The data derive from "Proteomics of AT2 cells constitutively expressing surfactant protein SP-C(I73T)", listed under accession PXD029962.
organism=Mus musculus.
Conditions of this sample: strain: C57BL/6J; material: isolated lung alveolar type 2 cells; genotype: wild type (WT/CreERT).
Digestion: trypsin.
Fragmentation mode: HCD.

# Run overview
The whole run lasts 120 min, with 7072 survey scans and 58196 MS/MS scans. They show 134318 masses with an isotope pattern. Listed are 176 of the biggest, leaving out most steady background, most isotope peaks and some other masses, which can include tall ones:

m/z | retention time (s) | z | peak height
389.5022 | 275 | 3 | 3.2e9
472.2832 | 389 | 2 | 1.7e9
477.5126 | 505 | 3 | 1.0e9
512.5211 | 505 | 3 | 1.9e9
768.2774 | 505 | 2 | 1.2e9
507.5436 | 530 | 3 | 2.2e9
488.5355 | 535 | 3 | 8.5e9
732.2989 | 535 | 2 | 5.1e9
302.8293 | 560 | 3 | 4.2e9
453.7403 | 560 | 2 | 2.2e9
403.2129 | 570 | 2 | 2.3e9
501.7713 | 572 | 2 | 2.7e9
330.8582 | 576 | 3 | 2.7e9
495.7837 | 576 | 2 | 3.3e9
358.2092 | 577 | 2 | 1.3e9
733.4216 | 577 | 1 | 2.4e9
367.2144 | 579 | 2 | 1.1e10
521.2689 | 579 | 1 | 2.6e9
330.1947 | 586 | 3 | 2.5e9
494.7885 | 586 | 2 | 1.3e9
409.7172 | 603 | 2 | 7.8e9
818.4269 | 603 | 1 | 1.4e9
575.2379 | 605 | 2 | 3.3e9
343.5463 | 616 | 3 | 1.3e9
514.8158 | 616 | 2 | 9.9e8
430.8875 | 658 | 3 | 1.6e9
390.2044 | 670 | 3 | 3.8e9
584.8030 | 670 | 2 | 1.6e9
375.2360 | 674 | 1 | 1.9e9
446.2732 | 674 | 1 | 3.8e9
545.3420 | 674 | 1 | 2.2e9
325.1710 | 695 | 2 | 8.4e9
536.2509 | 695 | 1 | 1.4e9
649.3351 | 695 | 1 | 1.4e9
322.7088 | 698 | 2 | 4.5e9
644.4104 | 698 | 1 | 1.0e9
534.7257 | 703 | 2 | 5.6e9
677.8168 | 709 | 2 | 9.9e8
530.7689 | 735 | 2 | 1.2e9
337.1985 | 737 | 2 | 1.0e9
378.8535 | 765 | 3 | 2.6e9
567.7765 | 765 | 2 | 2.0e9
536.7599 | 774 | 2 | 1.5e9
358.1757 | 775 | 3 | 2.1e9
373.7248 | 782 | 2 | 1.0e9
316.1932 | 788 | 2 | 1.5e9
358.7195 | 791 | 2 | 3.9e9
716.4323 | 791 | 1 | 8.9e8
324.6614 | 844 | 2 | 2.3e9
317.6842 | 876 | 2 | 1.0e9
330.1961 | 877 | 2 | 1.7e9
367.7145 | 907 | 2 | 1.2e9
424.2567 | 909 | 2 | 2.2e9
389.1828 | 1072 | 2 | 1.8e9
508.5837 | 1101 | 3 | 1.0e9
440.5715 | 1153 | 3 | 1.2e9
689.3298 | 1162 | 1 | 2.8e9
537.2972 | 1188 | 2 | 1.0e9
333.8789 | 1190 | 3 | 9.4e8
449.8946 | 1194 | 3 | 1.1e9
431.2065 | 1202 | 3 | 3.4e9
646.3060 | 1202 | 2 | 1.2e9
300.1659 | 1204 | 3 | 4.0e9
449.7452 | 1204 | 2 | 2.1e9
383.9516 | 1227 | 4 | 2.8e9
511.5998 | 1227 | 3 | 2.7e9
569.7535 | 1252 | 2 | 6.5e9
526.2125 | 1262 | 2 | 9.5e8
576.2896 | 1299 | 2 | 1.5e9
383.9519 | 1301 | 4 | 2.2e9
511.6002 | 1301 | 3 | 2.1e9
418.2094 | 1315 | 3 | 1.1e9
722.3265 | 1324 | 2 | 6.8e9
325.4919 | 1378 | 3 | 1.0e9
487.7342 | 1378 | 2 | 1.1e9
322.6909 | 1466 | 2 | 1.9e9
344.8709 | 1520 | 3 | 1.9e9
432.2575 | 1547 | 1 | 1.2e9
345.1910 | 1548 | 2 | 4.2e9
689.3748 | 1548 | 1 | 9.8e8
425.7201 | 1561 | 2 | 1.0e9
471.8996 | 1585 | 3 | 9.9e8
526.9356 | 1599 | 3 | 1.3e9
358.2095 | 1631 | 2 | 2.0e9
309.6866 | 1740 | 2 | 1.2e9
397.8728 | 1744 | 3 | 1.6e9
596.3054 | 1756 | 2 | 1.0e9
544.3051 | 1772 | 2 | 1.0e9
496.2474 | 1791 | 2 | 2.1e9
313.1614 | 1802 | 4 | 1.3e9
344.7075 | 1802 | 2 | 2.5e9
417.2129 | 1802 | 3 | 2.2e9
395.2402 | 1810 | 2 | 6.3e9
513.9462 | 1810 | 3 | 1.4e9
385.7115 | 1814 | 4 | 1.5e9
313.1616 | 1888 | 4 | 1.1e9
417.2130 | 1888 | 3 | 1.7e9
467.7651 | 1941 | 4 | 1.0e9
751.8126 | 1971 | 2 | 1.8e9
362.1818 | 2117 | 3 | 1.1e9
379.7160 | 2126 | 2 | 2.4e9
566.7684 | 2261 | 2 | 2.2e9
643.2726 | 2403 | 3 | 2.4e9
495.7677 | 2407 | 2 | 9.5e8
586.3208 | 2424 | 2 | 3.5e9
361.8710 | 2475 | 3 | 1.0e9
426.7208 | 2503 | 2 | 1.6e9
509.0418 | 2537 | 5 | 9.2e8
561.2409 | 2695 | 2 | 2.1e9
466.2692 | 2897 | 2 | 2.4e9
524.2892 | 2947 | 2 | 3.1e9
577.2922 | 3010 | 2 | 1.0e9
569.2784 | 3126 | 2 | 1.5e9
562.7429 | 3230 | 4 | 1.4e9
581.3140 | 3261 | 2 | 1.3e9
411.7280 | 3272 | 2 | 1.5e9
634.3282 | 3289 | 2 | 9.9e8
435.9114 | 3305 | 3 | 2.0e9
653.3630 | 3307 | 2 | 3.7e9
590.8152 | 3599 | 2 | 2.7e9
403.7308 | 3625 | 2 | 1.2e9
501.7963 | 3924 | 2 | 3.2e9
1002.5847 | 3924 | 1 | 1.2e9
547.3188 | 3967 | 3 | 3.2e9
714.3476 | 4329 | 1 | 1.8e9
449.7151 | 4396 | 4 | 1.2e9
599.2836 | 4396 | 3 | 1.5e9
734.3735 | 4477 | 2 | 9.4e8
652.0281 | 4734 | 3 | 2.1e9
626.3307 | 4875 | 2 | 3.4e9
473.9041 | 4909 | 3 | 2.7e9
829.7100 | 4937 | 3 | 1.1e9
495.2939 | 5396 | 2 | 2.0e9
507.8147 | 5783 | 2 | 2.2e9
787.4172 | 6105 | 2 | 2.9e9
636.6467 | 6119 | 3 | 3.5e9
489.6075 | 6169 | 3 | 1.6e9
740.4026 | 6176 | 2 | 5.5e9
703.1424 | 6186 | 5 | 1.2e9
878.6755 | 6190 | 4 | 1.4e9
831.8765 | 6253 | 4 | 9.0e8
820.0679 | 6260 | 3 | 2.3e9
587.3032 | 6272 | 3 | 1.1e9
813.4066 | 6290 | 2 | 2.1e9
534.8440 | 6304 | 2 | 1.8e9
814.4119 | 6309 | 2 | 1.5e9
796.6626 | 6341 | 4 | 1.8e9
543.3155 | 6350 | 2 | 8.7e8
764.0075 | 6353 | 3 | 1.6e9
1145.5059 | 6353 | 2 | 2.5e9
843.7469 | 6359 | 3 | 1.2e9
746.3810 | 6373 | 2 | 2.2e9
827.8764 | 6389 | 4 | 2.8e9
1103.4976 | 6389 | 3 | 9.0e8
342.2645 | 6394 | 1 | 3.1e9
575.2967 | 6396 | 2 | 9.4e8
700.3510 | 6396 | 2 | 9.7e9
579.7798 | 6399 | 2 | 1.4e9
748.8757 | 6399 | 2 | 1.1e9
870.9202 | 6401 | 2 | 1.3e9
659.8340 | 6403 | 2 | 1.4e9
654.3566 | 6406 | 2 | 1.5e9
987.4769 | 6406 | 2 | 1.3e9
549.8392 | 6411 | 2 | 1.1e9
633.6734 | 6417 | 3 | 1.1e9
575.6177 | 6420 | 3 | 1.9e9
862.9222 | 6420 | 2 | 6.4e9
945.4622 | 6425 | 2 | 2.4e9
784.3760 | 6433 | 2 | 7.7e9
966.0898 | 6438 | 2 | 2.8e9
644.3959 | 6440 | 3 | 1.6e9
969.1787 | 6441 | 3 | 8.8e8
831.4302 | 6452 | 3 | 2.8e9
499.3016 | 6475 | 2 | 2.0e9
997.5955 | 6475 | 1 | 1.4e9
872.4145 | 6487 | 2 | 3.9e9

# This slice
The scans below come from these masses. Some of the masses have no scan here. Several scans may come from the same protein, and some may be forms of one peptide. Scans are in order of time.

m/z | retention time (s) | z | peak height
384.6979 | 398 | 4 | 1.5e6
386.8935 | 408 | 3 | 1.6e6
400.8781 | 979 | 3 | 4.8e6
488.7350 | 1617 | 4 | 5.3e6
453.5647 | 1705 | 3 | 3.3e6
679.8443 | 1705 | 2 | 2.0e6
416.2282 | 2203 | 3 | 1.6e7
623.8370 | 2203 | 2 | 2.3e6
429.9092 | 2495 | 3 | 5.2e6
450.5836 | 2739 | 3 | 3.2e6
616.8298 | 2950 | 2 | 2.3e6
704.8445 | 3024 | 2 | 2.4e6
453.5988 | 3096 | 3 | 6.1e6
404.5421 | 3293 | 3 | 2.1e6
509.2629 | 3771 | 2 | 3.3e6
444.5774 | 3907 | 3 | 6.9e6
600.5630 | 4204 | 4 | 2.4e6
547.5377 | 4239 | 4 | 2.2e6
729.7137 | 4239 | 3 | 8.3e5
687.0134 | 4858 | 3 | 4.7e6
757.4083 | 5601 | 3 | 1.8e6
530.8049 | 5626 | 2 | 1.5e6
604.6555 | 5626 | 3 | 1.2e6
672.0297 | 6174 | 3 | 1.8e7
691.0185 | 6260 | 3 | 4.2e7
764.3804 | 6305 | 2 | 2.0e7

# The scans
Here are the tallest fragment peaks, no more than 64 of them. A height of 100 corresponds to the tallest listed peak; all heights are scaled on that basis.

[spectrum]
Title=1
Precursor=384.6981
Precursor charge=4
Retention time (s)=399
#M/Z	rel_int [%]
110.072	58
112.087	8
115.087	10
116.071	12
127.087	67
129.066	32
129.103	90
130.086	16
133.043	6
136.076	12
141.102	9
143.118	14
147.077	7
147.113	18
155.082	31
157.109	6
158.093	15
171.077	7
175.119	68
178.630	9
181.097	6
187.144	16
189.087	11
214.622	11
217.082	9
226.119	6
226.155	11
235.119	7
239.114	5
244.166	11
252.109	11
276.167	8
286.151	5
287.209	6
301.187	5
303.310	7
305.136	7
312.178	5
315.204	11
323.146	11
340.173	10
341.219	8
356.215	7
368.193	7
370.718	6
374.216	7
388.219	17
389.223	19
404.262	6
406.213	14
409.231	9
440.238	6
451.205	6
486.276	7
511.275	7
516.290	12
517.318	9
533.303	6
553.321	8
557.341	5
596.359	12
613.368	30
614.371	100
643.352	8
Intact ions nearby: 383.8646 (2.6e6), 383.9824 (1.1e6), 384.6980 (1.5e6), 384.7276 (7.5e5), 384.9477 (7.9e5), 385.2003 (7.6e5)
Fragment annotation: 112.09 is Imm-R-17 | 147.08 is a2 | 157.11 is y1-18 | 158.09 is y1-17 | 175.12 is y1 | 276.17 is y2 | 404.26 is y3 | 533.30 is y4
Possible identities:
1. SSTLKNQEDEKTR (fairly high, 90%)
Protein: Peptidyl-prolyl cis-trans isomerase G (Ppig, A2AR02)

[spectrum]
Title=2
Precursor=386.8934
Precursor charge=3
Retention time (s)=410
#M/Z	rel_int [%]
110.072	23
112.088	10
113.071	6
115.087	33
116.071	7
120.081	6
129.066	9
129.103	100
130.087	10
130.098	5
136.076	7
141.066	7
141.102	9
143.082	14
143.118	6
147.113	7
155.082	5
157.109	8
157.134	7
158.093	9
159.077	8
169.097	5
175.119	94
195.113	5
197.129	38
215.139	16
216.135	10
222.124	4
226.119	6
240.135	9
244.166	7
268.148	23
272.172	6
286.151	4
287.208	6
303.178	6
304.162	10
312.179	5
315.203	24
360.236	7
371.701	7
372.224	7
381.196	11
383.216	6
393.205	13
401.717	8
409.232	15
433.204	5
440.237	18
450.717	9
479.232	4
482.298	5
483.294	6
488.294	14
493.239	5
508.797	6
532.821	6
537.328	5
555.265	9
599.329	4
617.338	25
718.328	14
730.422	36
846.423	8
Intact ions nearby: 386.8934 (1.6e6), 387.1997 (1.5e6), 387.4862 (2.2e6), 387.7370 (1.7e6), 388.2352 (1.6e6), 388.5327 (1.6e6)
Fragment annotation: 112.09 is Imm-R-17 | 115.09 is a2 | 143.08 is b2 | 157.11 is y1-18 | 158.09 is y1-17 | 175.12 is y1 | 360.24 is y3 | 488.29 is y4 | 508.80 is y9^2 | 599.33 is y5-18 | 617.34 is y5 | 730.42 is y6
Possible identities:
1. AAASKLEQGKR (high, 99%)
Protein: General transcription factor IIF subunit 1 (Gtf2f1, Q3THK3)

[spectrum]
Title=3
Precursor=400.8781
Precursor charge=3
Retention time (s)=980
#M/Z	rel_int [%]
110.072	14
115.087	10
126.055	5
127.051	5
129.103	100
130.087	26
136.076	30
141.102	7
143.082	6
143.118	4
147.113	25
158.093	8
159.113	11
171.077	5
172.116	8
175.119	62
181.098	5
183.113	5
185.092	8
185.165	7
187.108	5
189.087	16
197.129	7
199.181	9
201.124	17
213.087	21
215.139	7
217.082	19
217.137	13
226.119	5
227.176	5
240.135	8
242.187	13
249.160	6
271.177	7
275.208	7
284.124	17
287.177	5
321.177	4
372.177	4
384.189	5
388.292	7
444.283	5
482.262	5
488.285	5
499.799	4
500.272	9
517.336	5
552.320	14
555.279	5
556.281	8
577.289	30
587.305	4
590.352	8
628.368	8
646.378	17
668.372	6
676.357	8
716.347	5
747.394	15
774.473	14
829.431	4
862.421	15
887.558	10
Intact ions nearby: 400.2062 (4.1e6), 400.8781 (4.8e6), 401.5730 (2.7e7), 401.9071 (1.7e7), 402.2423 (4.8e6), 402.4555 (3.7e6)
Fragment annotation: 115.09 is a2 | 143.08 is b2 | 158.09 is y1-17 | 175.12 is y1 | 284.12 is PDA internal | 577.29 is y4 | 676.36 is y5 | 747.39 is y6 | 862.42 is y7
Possible identities:
1. AAVPDAVGK(+57.02)C(+57.02)R (medium, 75%)
Protein: Sodium/potassium-transporting ATPase subunit alpha-1 (Atp1a1, Q8VDN2) (or a close relative), if the peptide is right

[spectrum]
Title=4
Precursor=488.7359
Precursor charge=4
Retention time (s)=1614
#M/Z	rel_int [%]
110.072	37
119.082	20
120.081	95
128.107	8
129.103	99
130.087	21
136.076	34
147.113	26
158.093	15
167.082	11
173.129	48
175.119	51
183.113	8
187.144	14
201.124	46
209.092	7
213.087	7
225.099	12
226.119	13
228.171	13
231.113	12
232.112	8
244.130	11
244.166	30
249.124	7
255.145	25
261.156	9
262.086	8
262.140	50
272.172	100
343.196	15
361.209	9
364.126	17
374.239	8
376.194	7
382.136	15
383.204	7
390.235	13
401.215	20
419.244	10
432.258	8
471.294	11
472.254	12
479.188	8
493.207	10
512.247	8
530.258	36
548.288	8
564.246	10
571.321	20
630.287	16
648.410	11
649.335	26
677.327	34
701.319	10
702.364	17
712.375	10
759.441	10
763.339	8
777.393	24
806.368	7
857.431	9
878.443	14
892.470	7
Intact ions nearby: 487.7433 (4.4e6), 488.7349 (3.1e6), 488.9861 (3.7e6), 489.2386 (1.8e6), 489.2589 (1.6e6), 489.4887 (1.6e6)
Fragment annotation: 110.07 is Imm-H | 120.08 is Imm-F | 136.08 is Imm-Y | 158.09 is y1-17 | 175.12 is y1 | 228.17 is b2 | 255.15 is y2-17 | 272.17 is y2 | 383.20 is y3-18 | 401.22 is y3 | 512.25 is y4-18 | 530.26 is y4 | 677.33 is y5 | 806.37 is y6 | 857.43 is b8
Possible identities:
1. KVSHQGYGSTTEFEEPR (high, 99%)
Protein: Alpha-2-macroglobulin receptor-associated protein (Lrpap1, P55302)

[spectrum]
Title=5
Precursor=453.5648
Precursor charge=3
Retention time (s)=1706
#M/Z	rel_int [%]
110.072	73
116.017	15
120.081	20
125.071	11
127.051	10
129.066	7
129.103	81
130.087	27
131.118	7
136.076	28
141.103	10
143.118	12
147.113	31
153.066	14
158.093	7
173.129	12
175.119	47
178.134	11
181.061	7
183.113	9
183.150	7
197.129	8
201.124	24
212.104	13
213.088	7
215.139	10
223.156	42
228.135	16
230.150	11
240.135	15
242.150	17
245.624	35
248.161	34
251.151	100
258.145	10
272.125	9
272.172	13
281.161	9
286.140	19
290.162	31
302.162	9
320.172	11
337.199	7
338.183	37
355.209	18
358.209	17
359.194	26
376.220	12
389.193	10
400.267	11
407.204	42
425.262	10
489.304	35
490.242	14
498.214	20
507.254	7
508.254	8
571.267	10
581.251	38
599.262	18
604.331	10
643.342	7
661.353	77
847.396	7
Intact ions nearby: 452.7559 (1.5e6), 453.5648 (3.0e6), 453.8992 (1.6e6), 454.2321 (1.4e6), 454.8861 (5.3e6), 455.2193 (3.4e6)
Fragment annotation: 110.07 is Imm-H | 129.10 is y1-18 | 130.09 is y1-17 | 147.11 is y1 | 173.13 is LS-28 internal | 183.11 is LS-18 internal | 201.12 is LS internal | 223.16 is a2 | 230.15 is y2-18 | 240.14 is TVG-18 internal | 242.15 is LQ internal | 248.16 is y2 | 251.15 is b2 | 258.15 is TVG internal | 272.13 is VGD internal | 286.14 is GDL internal | 320.17 is b3-18 | 338.18 is b3 | 358.21 is y3-18 | 359.19 is y3-17 | 376.22 is y3 | 489.30 is y4 | 498.21 is b4 | 571.27 is a5 | 581.25 is b5-18 | 599.26 is b5 | 604.33 is y5 | 643.34 is y6-18 | 661.35 is y6
Possible identities:
1. HLSC(+57.02)TVGDLQTK (high, 99%)
Protein: RUN and FYVE domain-containing protein 1 (Rufy1, Q8BIJ7)

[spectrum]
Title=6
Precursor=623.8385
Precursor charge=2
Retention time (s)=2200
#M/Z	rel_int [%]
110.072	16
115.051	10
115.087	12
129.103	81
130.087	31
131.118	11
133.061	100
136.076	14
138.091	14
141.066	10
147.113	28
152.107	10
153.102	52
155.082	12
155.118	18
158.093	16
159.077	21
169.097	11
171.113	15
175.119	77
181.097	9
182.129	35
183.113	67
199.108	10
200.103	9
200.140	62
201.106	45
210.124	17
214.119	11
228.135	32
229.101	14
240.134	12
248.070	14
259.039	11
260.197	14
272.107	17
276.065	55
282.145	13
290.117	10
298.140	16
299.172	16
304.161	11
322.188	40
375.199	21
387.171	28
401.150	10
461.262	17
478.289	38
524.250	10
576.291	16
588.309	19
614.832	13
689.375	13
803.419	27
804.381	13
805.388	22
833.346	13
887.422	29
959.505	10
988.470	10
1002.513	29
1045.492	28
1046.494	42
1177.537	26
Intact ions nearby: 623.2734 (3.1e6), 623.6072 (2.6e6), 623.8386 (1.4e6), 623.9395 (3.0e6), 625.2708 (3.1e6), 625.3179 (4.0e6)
Fragment annotation: 158.09 is y1-17 | 175.12 is y1 | 200.14 is a2 | 210.12 is b2-18 | 228.14 is b2 | 282.15 is b3-17 | 299.17 is b3 | 322.19 is y2 | 461.26 is y3-17 | 478.29 is y3 | 524.25 is b5-17 | 576.29 is y4-17 | 614.83 is prec-18^2 | 689.38 is y5-17 | 803.42 is y6-17 | 1002.51 is y8-17
Possible identities:
1. QVAQNLDRFR (high, 99%)
Protein: Delta-1-pyrroline-5-carboxylate dehydrogenase, mitochondrial (Aldh4a1, Q8CHT0)

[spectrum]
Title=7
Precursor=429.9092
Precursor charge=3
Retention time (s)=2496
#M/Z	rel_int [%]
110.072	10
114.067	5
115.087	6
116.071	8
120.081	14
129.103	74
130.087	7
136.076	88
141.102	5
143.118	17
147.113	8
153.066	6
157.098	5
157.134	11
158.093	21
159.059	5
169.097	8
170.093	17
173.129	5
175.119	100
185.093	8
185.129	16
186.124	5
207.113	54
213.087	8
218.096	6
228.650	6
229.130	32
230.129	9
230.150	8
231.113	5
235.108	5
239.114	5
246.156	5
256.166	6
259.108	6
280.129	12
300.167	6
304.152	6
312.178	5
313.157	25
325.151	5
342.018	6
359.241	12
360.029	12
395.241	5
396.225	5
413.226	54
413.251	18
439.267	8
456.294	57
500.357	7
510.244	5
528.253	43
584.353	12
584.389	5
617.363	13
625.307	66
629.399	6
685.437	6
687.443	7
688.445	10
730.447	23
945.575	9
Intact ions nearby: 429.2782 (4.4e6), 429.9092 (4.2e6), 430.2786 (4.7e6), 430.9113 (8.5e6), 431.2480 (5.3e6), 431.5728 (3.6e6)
Fragment annotation: no assignments
Possible identities: no peptide assigned

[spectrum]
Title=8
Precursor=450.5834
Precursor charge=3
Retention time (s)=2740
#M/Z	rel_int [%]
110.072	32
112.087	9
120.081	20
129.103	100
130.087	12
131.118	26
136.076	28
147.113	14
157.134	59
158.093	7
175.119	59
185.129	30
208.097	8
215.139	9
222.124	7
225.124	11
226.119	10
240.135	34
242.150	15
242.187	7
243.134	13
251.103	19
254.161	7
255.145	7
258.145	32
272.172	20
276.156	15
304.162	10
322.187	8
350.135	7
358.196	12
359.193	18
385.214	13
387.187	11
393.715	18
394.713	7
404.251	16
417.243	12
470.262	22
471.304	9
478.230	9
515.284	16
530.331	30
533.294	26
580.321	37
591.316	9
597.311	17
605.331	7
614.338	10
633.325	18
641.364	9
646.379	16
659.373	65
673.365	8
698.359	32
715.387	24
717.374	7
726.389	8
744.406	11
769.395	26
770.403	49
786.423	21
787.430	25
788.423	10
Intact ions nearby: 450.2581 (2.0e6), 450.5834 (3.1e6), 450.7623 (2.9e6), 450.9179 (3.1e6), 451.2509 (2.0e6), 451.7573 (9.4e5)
Fragment annotation: 129.10 is y1-18 | 130.09 is y1-17 | 136.08 is Imm-Y | 147.11 is y1 | 258.15 is y2-18 | 276.16 is y2 | 404.25 is y3 | 470.26 is b4 | 515.28 is y4-18 | 533.29 is y4 | 605.33 is a5 | 633.33 is b5 | 646.38 is y5
Possible identities:
1. (+42.01)-ALKDYAIEKEK (high, 98%)
Protein: DNA replication licensing factor MCM7 (Mcm7, Q61881)

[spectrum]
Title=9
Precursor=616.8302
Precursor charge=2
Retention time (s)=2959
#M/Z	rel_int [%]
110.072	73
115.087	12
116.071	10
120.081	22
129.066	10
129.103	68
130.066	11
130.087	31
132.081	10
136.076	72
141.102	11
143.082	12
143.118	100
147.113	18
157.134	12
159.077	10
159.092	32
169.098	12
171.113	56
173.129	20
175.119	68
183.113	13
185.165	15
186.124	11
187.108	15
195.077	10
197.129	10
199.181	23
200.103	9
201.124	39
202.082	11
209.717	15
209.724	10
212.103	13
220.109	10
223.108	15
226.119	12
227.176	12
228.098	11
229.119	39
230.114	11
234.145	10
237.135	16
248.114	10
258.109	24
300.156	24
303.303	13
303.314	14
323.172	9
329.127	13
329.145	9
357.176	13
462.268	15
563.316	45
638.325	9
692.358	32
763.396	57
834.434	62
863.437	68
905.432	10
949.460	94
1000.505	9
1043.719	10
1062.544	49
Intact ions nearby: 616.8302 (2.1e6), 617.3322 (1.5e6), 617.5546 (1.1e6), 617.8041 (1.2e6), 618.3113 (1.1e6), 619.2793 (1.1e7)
Fragment annotation: 143.12 is a2 | 171.11 is b2 | 175.12 is y1 | 258.11 is DAA internal | 300.16 is IDA internal | 462.27 is y4 | 563.32 is y5 | 692.36 is y6 | 763.40 is y7 | 834.43 is y8 | 949.46 is y9 | 1062.54 is y10
Possible identities:
1. AVIDAAETSSLR (high, 99%)
Protein: E3 ubiquitin/ISG15 ligase TRIM25 (Trim25, Q61510)

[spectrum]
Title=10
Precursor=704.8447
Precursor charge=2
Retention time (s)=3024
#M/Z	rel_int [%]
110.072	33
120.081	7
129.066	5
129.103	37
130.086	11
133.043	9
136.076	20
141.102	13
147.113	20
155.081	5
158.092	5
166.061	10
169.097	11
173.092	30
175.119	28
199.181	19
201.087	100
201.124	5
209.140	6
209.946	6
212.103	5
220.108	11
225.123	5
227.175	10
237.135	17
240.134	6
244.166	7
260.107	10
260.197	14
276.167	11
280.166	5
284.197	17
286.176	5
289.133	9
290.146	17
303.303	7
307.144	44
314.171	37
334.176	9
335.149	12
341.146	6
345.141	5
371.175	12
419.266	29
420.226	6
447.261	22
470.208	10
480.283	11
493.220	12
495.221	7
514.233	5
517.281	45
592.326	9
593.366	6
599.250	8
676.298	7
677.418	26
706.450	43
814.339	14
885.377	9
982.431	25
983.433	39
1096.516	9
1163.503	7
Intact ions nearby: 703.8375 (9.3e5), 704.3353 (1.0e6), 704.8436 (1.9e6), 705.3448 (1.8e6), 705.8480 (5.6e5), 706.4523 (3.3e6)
Fragment annotation: 129.10 is y1-18 | 130.09 is y1-17 | 133.04 is Imm-C(cam) | 136.08 is Imm-Y | 147.11 is y1 | 173.09 is a2 | 201.09 is b2 | 286.18 is a3 | 289.13 is y2-18 | 307.14 is y2 | 314.17 is b3 | 345.14 is SGAE internal | 470.21 is y3 | 599.25 is y4 | 814.34 is y7 | 885.38 is y8 | 982.43 is y9
Possible identities:
1. AEILPASGAEYC(+57.02)K (high, 99%)
Protein: Trafficking protein particle complex subunit 10 (Trappc10, Q3TLI0)

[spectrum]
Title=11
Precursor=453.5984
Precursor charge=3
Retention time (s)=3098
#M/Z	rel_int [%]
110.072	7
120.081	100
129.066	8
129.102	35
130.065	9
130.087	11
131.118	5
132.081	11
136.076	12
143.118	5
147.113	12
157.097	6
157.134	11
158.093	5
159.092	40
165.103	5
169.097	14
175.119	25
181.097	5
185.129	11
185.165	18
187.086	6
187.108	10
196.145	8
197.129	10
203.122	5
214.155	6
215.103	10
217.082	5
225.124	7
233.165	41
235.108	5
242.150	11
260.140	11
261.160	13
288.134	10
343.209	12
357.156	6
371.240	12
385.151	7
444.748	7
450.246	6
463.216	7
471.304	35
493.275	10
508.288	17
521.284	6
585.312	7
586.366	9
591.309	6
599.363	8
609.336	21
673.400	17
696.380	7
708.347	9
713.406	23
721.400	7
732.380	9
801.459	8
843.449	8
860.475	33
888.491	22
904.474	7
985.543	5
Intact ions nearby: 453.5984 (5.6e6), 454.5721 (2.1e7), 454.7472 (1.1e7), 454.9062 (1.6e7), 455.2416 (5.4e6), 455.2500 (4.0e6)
Fragment annotation: 120.08 is Imm-F | 158.09 is y1-17 | 175.12 is y1 | 233.17 is a2 | 261.16 is b2 | 371.24 is y3 | 444.75 is y8^2 | 493.28 is y9^2 | 586.37 is y5 | 673.40 is y6 | 801.46 is y7 | 888.49 is y8 | 985.54 is y9
Possible identities:
1. FLLPSQSSKPVR (high, 99%)
Protein: Pleckstrin homology domain-containing family F member 2 (Plekhf2, Q91WB4)

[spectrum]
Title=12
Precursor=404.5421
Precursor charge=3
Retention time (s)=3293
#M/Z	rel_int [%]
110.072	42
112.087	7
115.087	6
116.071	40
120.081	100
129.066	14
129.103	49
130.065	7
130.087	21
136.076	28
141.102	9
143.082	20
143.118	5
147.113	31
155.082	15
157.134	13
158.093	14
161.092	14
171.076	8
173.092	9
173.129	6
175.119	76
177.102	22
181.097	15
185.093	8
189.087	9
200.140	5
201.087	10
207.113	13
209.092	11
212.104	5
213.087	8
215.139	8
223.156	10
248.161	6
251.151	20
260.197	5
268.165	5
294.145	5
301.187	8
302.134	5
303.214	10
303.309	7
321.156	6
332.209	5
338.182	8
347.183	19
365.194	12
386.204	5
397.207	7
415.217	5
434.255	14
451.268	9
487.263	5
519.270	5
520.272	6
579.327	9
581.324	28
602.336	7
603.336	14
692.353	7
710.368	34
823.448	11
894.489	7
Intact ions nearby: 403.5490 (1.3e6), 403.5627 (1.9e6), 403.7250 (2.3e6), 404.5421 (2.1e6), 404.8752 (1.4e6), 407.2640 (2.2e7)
Fragment annotation: 112.09 is Imm-R-17 | 120.08 is Imm-F | 158.09 is y1-17 | 161.09 is a2 | 171.08 is b2-18 | 175.12 is y1 | 189.09 is b2 | 302.13 is TEA internal | 303.21 is y2 | 415.22 is TEAL internal | 434.26 is y3 | 581.32 is y4 | 692.35 is y5-18 | 710.37 is y5 | 823.45 is y6 | 894.49 is y7
Possible identities:
1. STEALEFMKR (high, 99%)
Protein: BSD domain-containing protein 1 (Bsdc1, Q80Y55)

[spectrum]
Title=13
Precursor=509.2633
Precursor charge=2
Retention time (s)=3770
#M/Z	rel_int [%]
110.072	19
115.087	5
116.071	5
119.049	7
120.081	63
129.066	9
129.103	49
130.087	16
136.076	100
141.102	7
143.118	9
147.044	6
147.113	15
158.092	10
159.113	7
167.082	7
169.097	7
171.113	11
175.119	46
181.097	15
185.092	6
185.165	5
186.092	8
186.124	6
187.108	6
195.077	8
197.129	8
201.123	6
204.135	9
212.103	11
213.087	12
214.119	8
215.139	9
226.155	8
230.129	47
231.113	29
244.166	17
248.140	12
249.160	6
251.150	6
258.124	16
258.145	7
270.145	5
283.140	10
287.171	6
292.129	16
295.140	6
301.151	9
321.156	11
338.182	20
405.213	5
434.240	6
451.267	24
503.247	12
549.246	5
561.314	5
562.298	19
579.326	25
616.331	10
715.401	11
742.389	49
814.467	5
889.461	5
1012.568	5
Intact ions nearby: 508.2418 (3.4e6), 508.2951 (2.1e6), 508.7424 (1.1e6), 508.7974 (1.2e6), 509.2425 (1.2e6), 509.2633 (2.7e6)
Fragment annotation: 120.08 is Imm-F | 136.08 is Imm-Y | 158.09 is y1-17 | 175.12 is y1 | 248.14 is a2 | 258.12 is b2-18 | 292.13 is YQ internal | 321.16 is y2-17 | 338.18 is y2 | 405.21 is YQL internal | 434.24 is y3-17 | 451.27 is y3 | 549.25 is b4-18 | 561.31 is y4-18 | 562.30 is y4-17 | 579.33 is y4 | 742.39 is y5 | 889.46 is y6
Possible identities:
1. QFYQLYR (high, 99%)
Protein: Intraflagellar transport protein 27 homolog (Ift27, Q9D0P8)

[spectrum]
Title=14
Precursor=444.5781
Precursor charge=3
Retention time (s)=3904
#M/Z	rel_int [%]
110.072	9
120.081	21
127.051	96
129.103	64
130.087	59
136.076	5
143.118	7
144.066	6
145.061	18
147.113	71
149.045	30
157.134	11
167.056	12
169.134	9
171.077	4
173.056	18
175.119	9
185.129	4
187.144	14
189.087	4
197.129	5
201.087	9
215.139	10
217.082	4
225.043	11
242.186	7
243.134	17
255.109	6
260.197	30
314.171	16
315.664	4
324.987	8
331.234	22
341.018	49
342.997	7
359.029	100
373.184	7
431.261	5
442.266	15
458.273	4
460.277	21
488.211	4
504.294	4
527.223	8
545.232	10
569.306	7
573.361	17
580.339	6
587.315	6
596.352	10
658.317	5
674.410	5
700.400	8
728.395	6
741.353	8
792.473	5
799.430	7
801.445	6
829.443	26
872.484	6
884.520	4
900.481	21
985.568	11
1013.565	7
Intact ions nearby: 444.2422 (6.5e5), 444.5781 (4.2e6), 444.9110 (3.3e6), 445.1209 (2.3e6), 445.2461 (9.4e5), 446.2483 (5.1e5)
Fragment annotation: 129.10 is y1-18 | 130.09 is y1-17 | 145.06 is a2 | 147.11 is y1 | 173.06 is b2 | 242.19 is y2-18 | 260.20 is y2 | 314.17 is LEA internal | 331.23 is y3 | 373.18 is TDR internal | 442.27 is y4-18 | 460.28 is y4 | 488.21 is DTDR internal | 527.22 is b5-18 | 545.23 is b5 | 573.36 is y5 | 580.34 is y10^2 | 658.32 is b6 | 674.41 is y6 | 741.35 is b7-18
Possible identities:
1. GDTDRLTLEALK (high, 99%)
Protein: Arpin (Arpin, Q9D0A3)

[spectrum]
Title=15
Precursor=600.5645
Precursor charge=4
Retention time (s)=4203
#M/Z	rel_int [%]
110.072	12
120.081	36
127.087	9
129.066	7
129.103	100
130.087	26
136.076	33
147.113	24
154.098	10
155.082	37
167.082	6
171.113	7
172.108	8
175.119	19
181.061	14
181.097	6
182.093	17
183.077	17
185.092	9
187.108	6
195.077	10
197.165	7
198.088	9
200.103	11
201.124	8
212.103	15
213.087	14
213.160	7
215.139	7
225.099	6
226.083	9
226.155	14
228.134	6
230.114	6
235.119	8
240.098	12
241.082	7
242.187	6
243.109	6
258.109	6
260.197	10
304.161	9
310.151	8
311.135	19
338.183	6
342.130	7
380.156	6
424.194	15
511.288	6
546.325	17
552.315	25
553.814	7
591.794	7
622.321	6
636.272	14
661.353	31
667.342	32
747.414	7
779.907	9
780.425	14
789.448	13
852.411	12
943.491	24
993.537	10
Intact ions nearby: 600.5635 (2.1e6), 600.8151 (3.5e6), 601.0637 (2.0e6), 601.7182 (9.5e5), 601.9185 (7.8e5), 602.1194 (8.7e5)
Fragment annotation: 120.08 is Imm-F | 129.10 is y1-18 | 130.09 is y1-17 | 147.11 is y1 | 172.11 is a2 | 182.09 is b2-18 | 183.08 is b2-17 | 200.10 is b2 | 242.19 is y2-18 | 260.20 is y2 | 310.15 is b3-18 | 311.14 is b3-17 | 342.13 is PDE internal | 424.19 is b4-18 | 546.33 is y5 | 553.81 is y10^2 | 636.27 is b6-18 | 661.35 is y6 | 789.45 is y7 | 993.54 is y9
Possible identities:
1. QAQNPDEGPKLDLGFKDGQTIK (fairly high, 90%)
Protein: Adaptin ear-binding coat-associated protein 2 (Necap2, Q9D1J1)
Probable co-eluting peptide: QEYLDTLYR, 2+, precursor 600.80. Ions: 175.12 is y1 | 258.11 is b2 | 338.18 is y2 | 552.32 is y4 | 667.34 is y5 | 780.43 is y6 | 943.49 is y7

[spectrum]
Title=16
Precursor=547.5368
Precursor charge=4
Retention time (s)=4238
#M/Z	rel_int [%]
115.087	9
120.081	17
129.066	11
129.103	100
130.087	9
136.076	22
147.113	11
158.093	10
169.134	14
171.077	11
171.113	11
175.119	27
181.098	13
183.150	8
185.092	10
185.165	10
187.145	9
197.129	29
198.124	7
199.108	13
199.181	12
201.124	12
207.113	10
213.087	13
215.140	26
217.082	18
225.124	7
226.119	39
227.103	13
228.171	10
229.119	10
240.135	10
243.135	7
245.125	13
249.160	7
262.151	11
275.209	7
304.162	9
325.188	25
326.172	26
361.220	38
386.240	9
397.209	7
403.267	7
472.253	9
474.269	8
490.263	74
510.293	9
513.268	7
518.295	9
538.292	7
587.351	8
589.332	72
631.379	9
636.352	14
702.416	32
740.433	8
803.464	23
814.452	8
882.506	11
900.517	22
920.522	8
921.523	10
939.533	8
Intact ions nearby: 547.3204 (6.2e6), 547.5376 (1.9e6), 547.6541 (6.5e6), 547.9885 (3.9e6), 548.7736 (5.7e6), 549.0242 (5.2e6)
Fragment annotation: 129.10 is y1-18 | 130.09 is y1-17 | 147.11 is y1 | 215.14 is a2 | 225.12 is b2-18 | 243.14 is b2 | 275.21 is y2 | 326.17 is b3-18 | 386.24 is y3-17 | 403.27 is y3 | 518.30 is y4 | 631.38 is y5
Possible identities:
1. ELTDEEAERLQLEIDQKK (fairly high, 90%)
Protein: Nuclear migration protein nudC (Nudc, O35685)

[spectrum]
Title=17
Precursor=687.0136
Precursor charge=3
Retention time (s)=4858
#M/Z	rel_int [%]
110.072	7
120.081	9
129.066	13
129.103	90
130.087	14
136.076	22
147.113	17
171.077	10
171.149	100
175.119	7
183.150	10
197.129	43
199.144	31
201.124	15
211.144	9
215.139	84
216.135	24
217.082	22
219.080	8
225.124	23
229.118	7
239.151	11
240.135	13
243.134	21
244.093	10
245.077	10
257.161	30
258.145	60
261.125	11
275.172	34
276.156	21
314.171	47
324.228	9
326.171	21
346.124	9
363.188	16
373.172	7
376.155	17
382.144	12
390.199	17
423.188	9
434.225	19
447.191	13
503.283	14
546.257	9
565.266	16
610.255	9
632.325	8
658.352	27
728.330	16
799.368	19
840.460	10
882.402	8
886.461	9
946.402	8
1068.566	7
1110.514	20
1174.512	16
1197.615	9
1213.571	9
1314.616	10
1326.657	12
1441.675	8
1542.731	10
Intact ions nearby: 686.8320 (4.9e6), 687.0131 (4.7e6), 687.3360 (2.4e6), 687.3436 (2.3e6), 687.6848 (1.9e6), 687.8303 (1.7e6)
Compared with scan 16, the neutral mass is about 128.10 Da lighter. The peaks in common include scan 16's b2 and y1. Moved by the same mass: scan 16's y3 to 275.17 (y2 here), y4 to 390.20 (y3 here), y5 to 503.28 (y4 here).
Fragment annotation: 129.10 is y1-18 | 130.09 is y1-17 | 147.11 is y1 | 215.14 is a2 | 225.12 is b2-18 | 243.13 is b2 | 257.16 is y2-18 | 258.15 is y2-17 | 275.17 is y2 | 326.17 is b3-18 | 346.12 is TDE internal | 373.17 is y3-17 | 390.20 is y3 | 503.28 is y4 | 632.33 is y5 | 1314.62 is b11
Possible identities:
1. ELTDEEAERLQLEIDQK (fairly high, 90%)
Protein: Nuclear migration protein nudC (Nudc, O35685)
Probable co-eluting peptide: VVDLM(+15.99)AYMASKE, 2+, precursor 686.83. Ions: 199.14 is b2 | 276.16 is y2 | 314.17 is b3 | 363.19 is y3 | 434.23 is y4 | 565.27 is y5 | 728.33 is y6 | 799.37 is y7 | 946.40 is y8 | 1174.51 is y10

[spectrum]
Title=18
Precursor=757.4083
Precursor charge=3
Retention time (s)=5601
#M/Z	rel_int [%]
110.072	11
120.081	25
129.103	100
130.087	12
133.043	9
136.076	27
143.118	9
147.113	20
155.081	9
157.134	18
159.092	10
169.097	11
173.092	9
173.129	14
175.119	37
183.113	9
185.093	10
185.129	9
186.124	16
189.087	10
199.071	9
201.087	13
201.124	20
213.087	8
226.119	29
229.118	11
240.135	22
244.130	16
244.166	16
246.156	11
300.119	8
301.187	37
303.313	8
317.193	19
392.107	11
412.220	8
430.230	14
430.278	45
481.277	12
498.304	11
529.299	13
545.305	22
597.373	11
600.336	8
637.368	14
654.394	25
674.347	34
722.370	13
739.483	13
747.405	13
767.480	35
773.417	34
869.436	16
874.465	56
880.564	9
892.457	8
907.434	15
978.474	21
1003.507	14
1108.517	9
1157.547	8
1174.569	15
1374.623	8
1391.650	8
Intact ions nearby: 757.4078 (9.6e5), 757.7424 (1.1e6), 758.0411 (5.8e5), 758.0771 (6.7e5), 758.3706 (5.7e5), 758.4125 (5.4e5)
Fragment annotation: 157.13 is a2 | 175.12 is y1 | 185.13 is b2 | 246.16 is y2 | 317.19 is y3 | 430.28 is y4 | 481.28 is b5-17 | 498.30 is b5 | 545.31 is y5 | 597.37 is b6 | 637.37 is b7-17 | 654.39 is b7 | 674.35 is y6 | 739.48 is a8 | 767.48 is b8 | 773.42 is y7 | 874.47 is y8 | 880.56 is b9 | 1003.51 is y9 | 1157.55 is y11-17 | 1174.57 is y11
Possible identities:
1. AIAK(+57.02)GVGIISEGNETVEDIAAR (low, 55%)
2. (+57.02)-AIAKGVGIISEGNETVEDIAAR (very low, 15%)
Too few site-determining ions to place the modification firmly.
Protein: Sodium/potassium-transporting ATPase subunit alpha-1 (Atp1a1, Q8VDN2) (or a close relative), if the peptide is right

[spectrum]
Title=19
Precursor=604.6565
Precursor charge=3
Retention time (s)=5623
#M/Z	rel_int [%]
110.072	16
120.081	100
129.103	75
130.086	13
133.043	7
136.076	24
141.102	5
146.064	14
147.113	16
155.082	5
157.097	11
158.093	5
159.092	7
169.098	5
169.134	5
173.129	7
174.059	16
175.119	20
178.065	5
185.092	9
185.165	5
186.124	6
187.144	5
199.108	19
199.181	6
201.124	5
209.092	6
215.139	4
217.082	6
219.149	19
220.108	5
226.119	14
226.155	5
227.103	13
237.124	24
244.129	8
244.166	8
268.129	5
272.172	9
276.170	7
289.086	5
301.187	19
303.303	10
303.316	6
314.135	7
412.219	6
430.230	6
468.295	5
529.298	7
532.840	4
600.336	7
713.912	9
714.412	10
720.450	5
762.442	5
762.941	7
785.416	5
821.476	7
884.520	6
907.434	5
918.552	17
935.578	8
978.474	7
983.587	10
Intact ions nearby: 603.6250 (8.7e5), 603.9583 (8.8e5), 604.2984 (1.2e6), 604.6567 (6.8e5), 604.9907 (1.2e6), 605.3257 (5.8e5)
Fragment annotation: 120.08 is Imm-F | 146.06 is a1 | 158.09 is y1-17 | 174.06 is b1 | 175.12 is y1 | 186.12 is y3^2 | 272.17 is y2 | 289.09 is b2 | 314.14 is PSE internal | 468.30 is y8^2 | 713.91 is y12^2 | 714.41 is y12^2 iso1 | 720.45 is y6-17 | 762.44 is y13^2 | 762.94 is y13^2 iso1 | 918.55 is y8-17 | 935.58 is y8
Possible identities:
1. (+42.01)-MDPSEFKPTPLRVPR (high, 99%)
Protein: DNA repair protein SWI5 homolog (Swi5, A0A0A0MQ99)

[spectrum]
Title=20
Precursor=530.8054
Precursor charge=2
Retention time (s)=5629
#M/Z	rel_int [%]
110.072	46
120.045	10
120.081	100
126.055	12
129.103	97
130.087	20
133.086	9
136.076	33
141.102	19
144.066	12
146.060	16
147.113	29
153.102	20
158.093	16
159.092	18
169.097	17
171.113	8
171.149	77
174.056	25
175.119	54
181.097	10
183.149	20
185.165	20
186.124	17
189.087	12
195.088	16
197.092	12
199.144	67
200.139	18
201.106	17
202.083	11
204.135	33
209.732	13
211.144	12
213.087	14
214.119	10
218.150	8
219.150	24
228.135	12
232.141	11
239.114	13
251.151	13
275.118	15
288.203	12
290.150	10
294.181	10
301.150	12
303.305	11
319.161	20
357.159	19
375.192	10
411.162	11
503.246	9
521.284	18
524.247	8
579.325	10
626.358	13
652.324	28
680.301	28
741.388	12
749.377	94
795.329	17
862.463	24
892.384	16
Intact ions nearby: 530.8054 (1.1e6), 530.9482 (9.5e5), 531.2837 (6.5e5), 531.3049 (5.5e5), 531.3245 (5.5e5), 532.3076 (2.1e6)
Fragment annotation: 120.08 is Imm-F | 158.09 is y1-17 | 171.15 is a2 | 175.12 is y1 | 199.14 is b2 | 357.16 is PMQ internal | 375.19 is y6^2 | 521.28 is y4 | 652.32 is y5 | 749.38 is y6 | 862.46 is y7
Possible identities:
1. VVLPMQFAR (high, 99%)
Protein: Trafficking protein particle complex subunit 10 (Trappc10, Q3TLI0)

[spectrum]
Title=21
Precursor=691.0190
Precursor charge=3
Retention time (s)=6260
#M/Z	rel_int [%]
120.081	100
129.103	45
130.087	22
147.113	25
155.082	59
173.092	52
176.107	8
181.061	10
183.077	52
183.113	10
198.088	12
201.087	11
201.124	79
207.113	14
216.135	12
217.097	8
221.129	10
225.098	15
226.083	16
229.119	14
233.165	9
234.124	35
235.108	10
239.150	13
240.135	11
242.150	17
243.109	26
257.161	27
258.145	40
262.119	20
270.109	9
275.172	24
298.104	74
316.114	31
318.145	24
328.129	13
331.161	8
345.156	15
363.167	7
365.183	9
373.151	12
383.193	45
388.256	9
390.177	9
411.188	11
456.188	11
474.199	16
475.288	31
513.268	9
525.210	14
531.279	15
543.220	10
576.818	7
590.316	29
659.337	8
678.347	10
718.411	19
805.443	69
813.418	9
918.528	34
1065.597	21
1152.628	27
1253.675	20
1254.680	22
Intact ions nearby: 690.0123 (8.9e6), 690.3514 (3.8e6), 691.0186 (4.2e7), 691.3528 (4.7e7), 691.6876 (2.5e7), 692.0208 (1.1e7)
Fragment annotation: 120.08 is Imm-F | 129.10 is y1-18 | 130.09 is y1-17 | 147.11 is y1 | 173.09 is a2 | 183.08 is b2-18 | 183.11 is IS-18 internal | 201.09 is b2 | 201.12 is IS internal | 207.11 is SF-28 internal | 216.14 is SK internal | 217.10 is SF-18 internal | 229.12 is DI internal | 234.12 is NF-28 internal | 235.11 is SF internal | 242.15 is IQ internal | 243.11 is QN internal | 257.16 is y2-18 | 258.15 is y2-17 | 262.12 is NF internal | 275.17 is y2 | 298.10 is b3-18 | 316.11 is b3 | 331.16 is SKD internal | 345.16 is NFT-18 internal | 363.17 is NFT internal | 388.26 is y3 | 390.18 is QNF internal | 411.19 is b4-18 | 475.29 is y4 | 576.82 is y10^2 | 590.32 is y5 | 718.41 is y6 | 805.44 is y7 | 813.42 is y14-17^2 | 918.53 is y8 | 1065.60 is y9 | 1152.63 is y10 | 1253.68 is y11 | 1254.68 is y11 iso1
Possible identities:
1. EADIQNFTSFISKDSIQK (high, 99%)
Protein: Enoyl-CoA delta isomerase 1, mitochondrial (Eci1, P42125)

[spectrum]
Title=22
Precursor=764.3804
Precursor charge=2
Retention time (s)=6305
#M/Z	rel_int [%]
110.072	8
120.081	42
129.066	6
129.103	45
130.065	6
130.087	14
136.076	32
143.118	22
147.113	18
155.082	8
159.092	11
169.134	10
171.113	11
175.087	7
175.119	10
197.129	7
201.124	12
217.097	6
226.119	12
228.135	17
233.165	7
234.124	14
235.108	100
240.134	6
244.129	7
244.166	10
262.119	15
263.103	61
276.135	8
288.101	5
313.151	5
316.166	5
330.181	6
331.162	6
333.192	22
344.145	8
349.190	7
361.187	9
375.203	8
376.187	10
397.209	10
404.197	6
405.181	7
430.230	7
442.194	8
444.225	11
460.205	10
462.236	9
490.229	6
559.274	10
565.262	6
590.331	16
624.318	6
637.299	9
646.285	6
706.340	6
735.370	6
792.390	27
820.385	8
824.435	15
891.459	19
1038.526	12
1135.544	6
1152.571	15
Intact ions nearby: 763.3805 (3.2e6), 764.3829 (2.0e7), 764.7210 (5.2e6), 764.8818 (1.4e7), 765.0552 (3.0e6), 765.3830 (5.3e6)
Fragment annotation: 120.08 is Imm-F | 129.10 is y1-18 | 130.09 is y1-17 | 147.11 is y1 | 159.09 is Imm-W | 228.14 is IN internal | 234.12 is NF-28 internal | 235.11 is a2 | 244.13 is DK internal | 262.12 is NF internal | 263.10 is b2 | 313.15 is SDK-18 internal | 316.17 is y2-17 | 331.16 is SDK internal | 333.19 is y2 | 361.19 is NFV internal | 375.20 is FIN internal | 376.19 is b3 | 430.23 is VSDK internal | 444.23 is y3-18 | 460.21 is SDKE internal | 462.24 is y3 | 490.23 is b4 | 590.33 is y4 | 637.30 is b5 | 792.39 is y6 | 891.46 is y7 | 1038.53 is y8 | 1135.54 is y9-17 | 1152.57 is y9
Possible identities:
1. DFINFVSDKEWK (high, 99%)
Protein: Thioredoxin-related transmembrane protein 1 (Tmx1, Q8VBT0)

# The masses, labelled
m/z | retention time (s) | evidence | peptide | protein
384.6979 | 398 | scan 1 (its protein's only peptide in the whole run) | SSTLKNQEDEKTR | Ppig (rests on one peptide)
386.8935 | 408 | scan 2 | AAASKLEQGKR | Gtf2f1
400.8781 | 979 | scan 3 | AAVPDAVGK(+57.02)C(+57.02)R (uncertain) | Atp1a1 (or a close relative), if the peptide is right
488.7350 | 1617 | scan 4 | KVSHQGYGSTTEFEEPR | Lrpap1
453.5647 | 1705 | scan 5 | HLSC(+57.02)TVGDLQTK | Rufy1
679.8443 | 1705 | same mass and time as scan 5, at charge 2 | HLSC(+57.02)TVGDLQTK | Rufy1
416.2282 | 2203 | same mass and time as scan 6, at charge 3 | QVAQNLDRFR | Aldh4a1
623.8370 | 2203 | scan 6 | QVAQNLDRFR | Aldh4a1
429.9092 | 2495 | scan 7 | no label | -
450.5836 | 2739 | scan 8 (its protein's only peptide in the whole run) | (+42.01)-ALKDYAIEKEK | Mcm7 (rests on one peptide)
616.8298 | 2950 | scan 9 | AVIDAAETSSLR | Trim25
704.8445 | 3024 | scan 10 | AEILPASGAEYC(+57.02)K | Trappc10
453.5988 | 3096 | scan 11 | FLLPSQSSKPVR | Plekhf2
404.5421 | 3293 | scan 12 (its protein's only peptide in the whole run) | STEALEFMKR | Bsdc1 (rests on one peptide)
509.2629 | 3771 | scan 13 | QFYQLYR | Ift27
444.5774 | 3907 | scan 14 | GDTDRLTLEALK | Arpin
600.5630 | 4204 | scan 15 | QAQNPDEGPKLDLGFKDGQTIK | Necap2
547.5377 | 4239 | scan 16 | ELTDEEAERLQLEIDQKK | Nudc
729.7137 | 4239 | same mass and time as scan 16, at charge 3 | ELTDEEAERLQLEIDQKK | Nudc
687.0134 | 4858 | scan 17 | ELTDEEAERLQLEIDQK | Nudc
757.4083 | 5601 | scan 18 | AIAK(+57.02)GVGIISEGNETVEDIAAR (uncertain) | Atp1a1 (or a close relative), if the peptide is right
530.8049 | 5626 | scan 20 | VVLPMQFAR | Trappc10
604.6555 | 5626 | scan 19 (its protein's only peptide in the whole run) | (+42.01)-MDPSEFKPTPLRVPR | Swi5 (rests on one peptide)
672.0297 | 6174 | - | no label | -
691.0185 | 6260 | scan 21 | EADIQNFTSFISKDSIQK | Eci1
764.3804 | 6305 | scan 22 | DFINFVSDKEWK | Tmx1

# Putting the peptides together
- Scans 10 and 20: 2 peptides of Trafficking protein particle complex subunit 10 (Trappc10, Q3TLI0). These scans cover residues 578-586 and 1062-1074 of its 1258 residues.
- Scans 16 and 17: 2 peptides of Nuclear migration protein nudC (Nudc, O35685). These scans cover residues 106-123 of its 332 residues.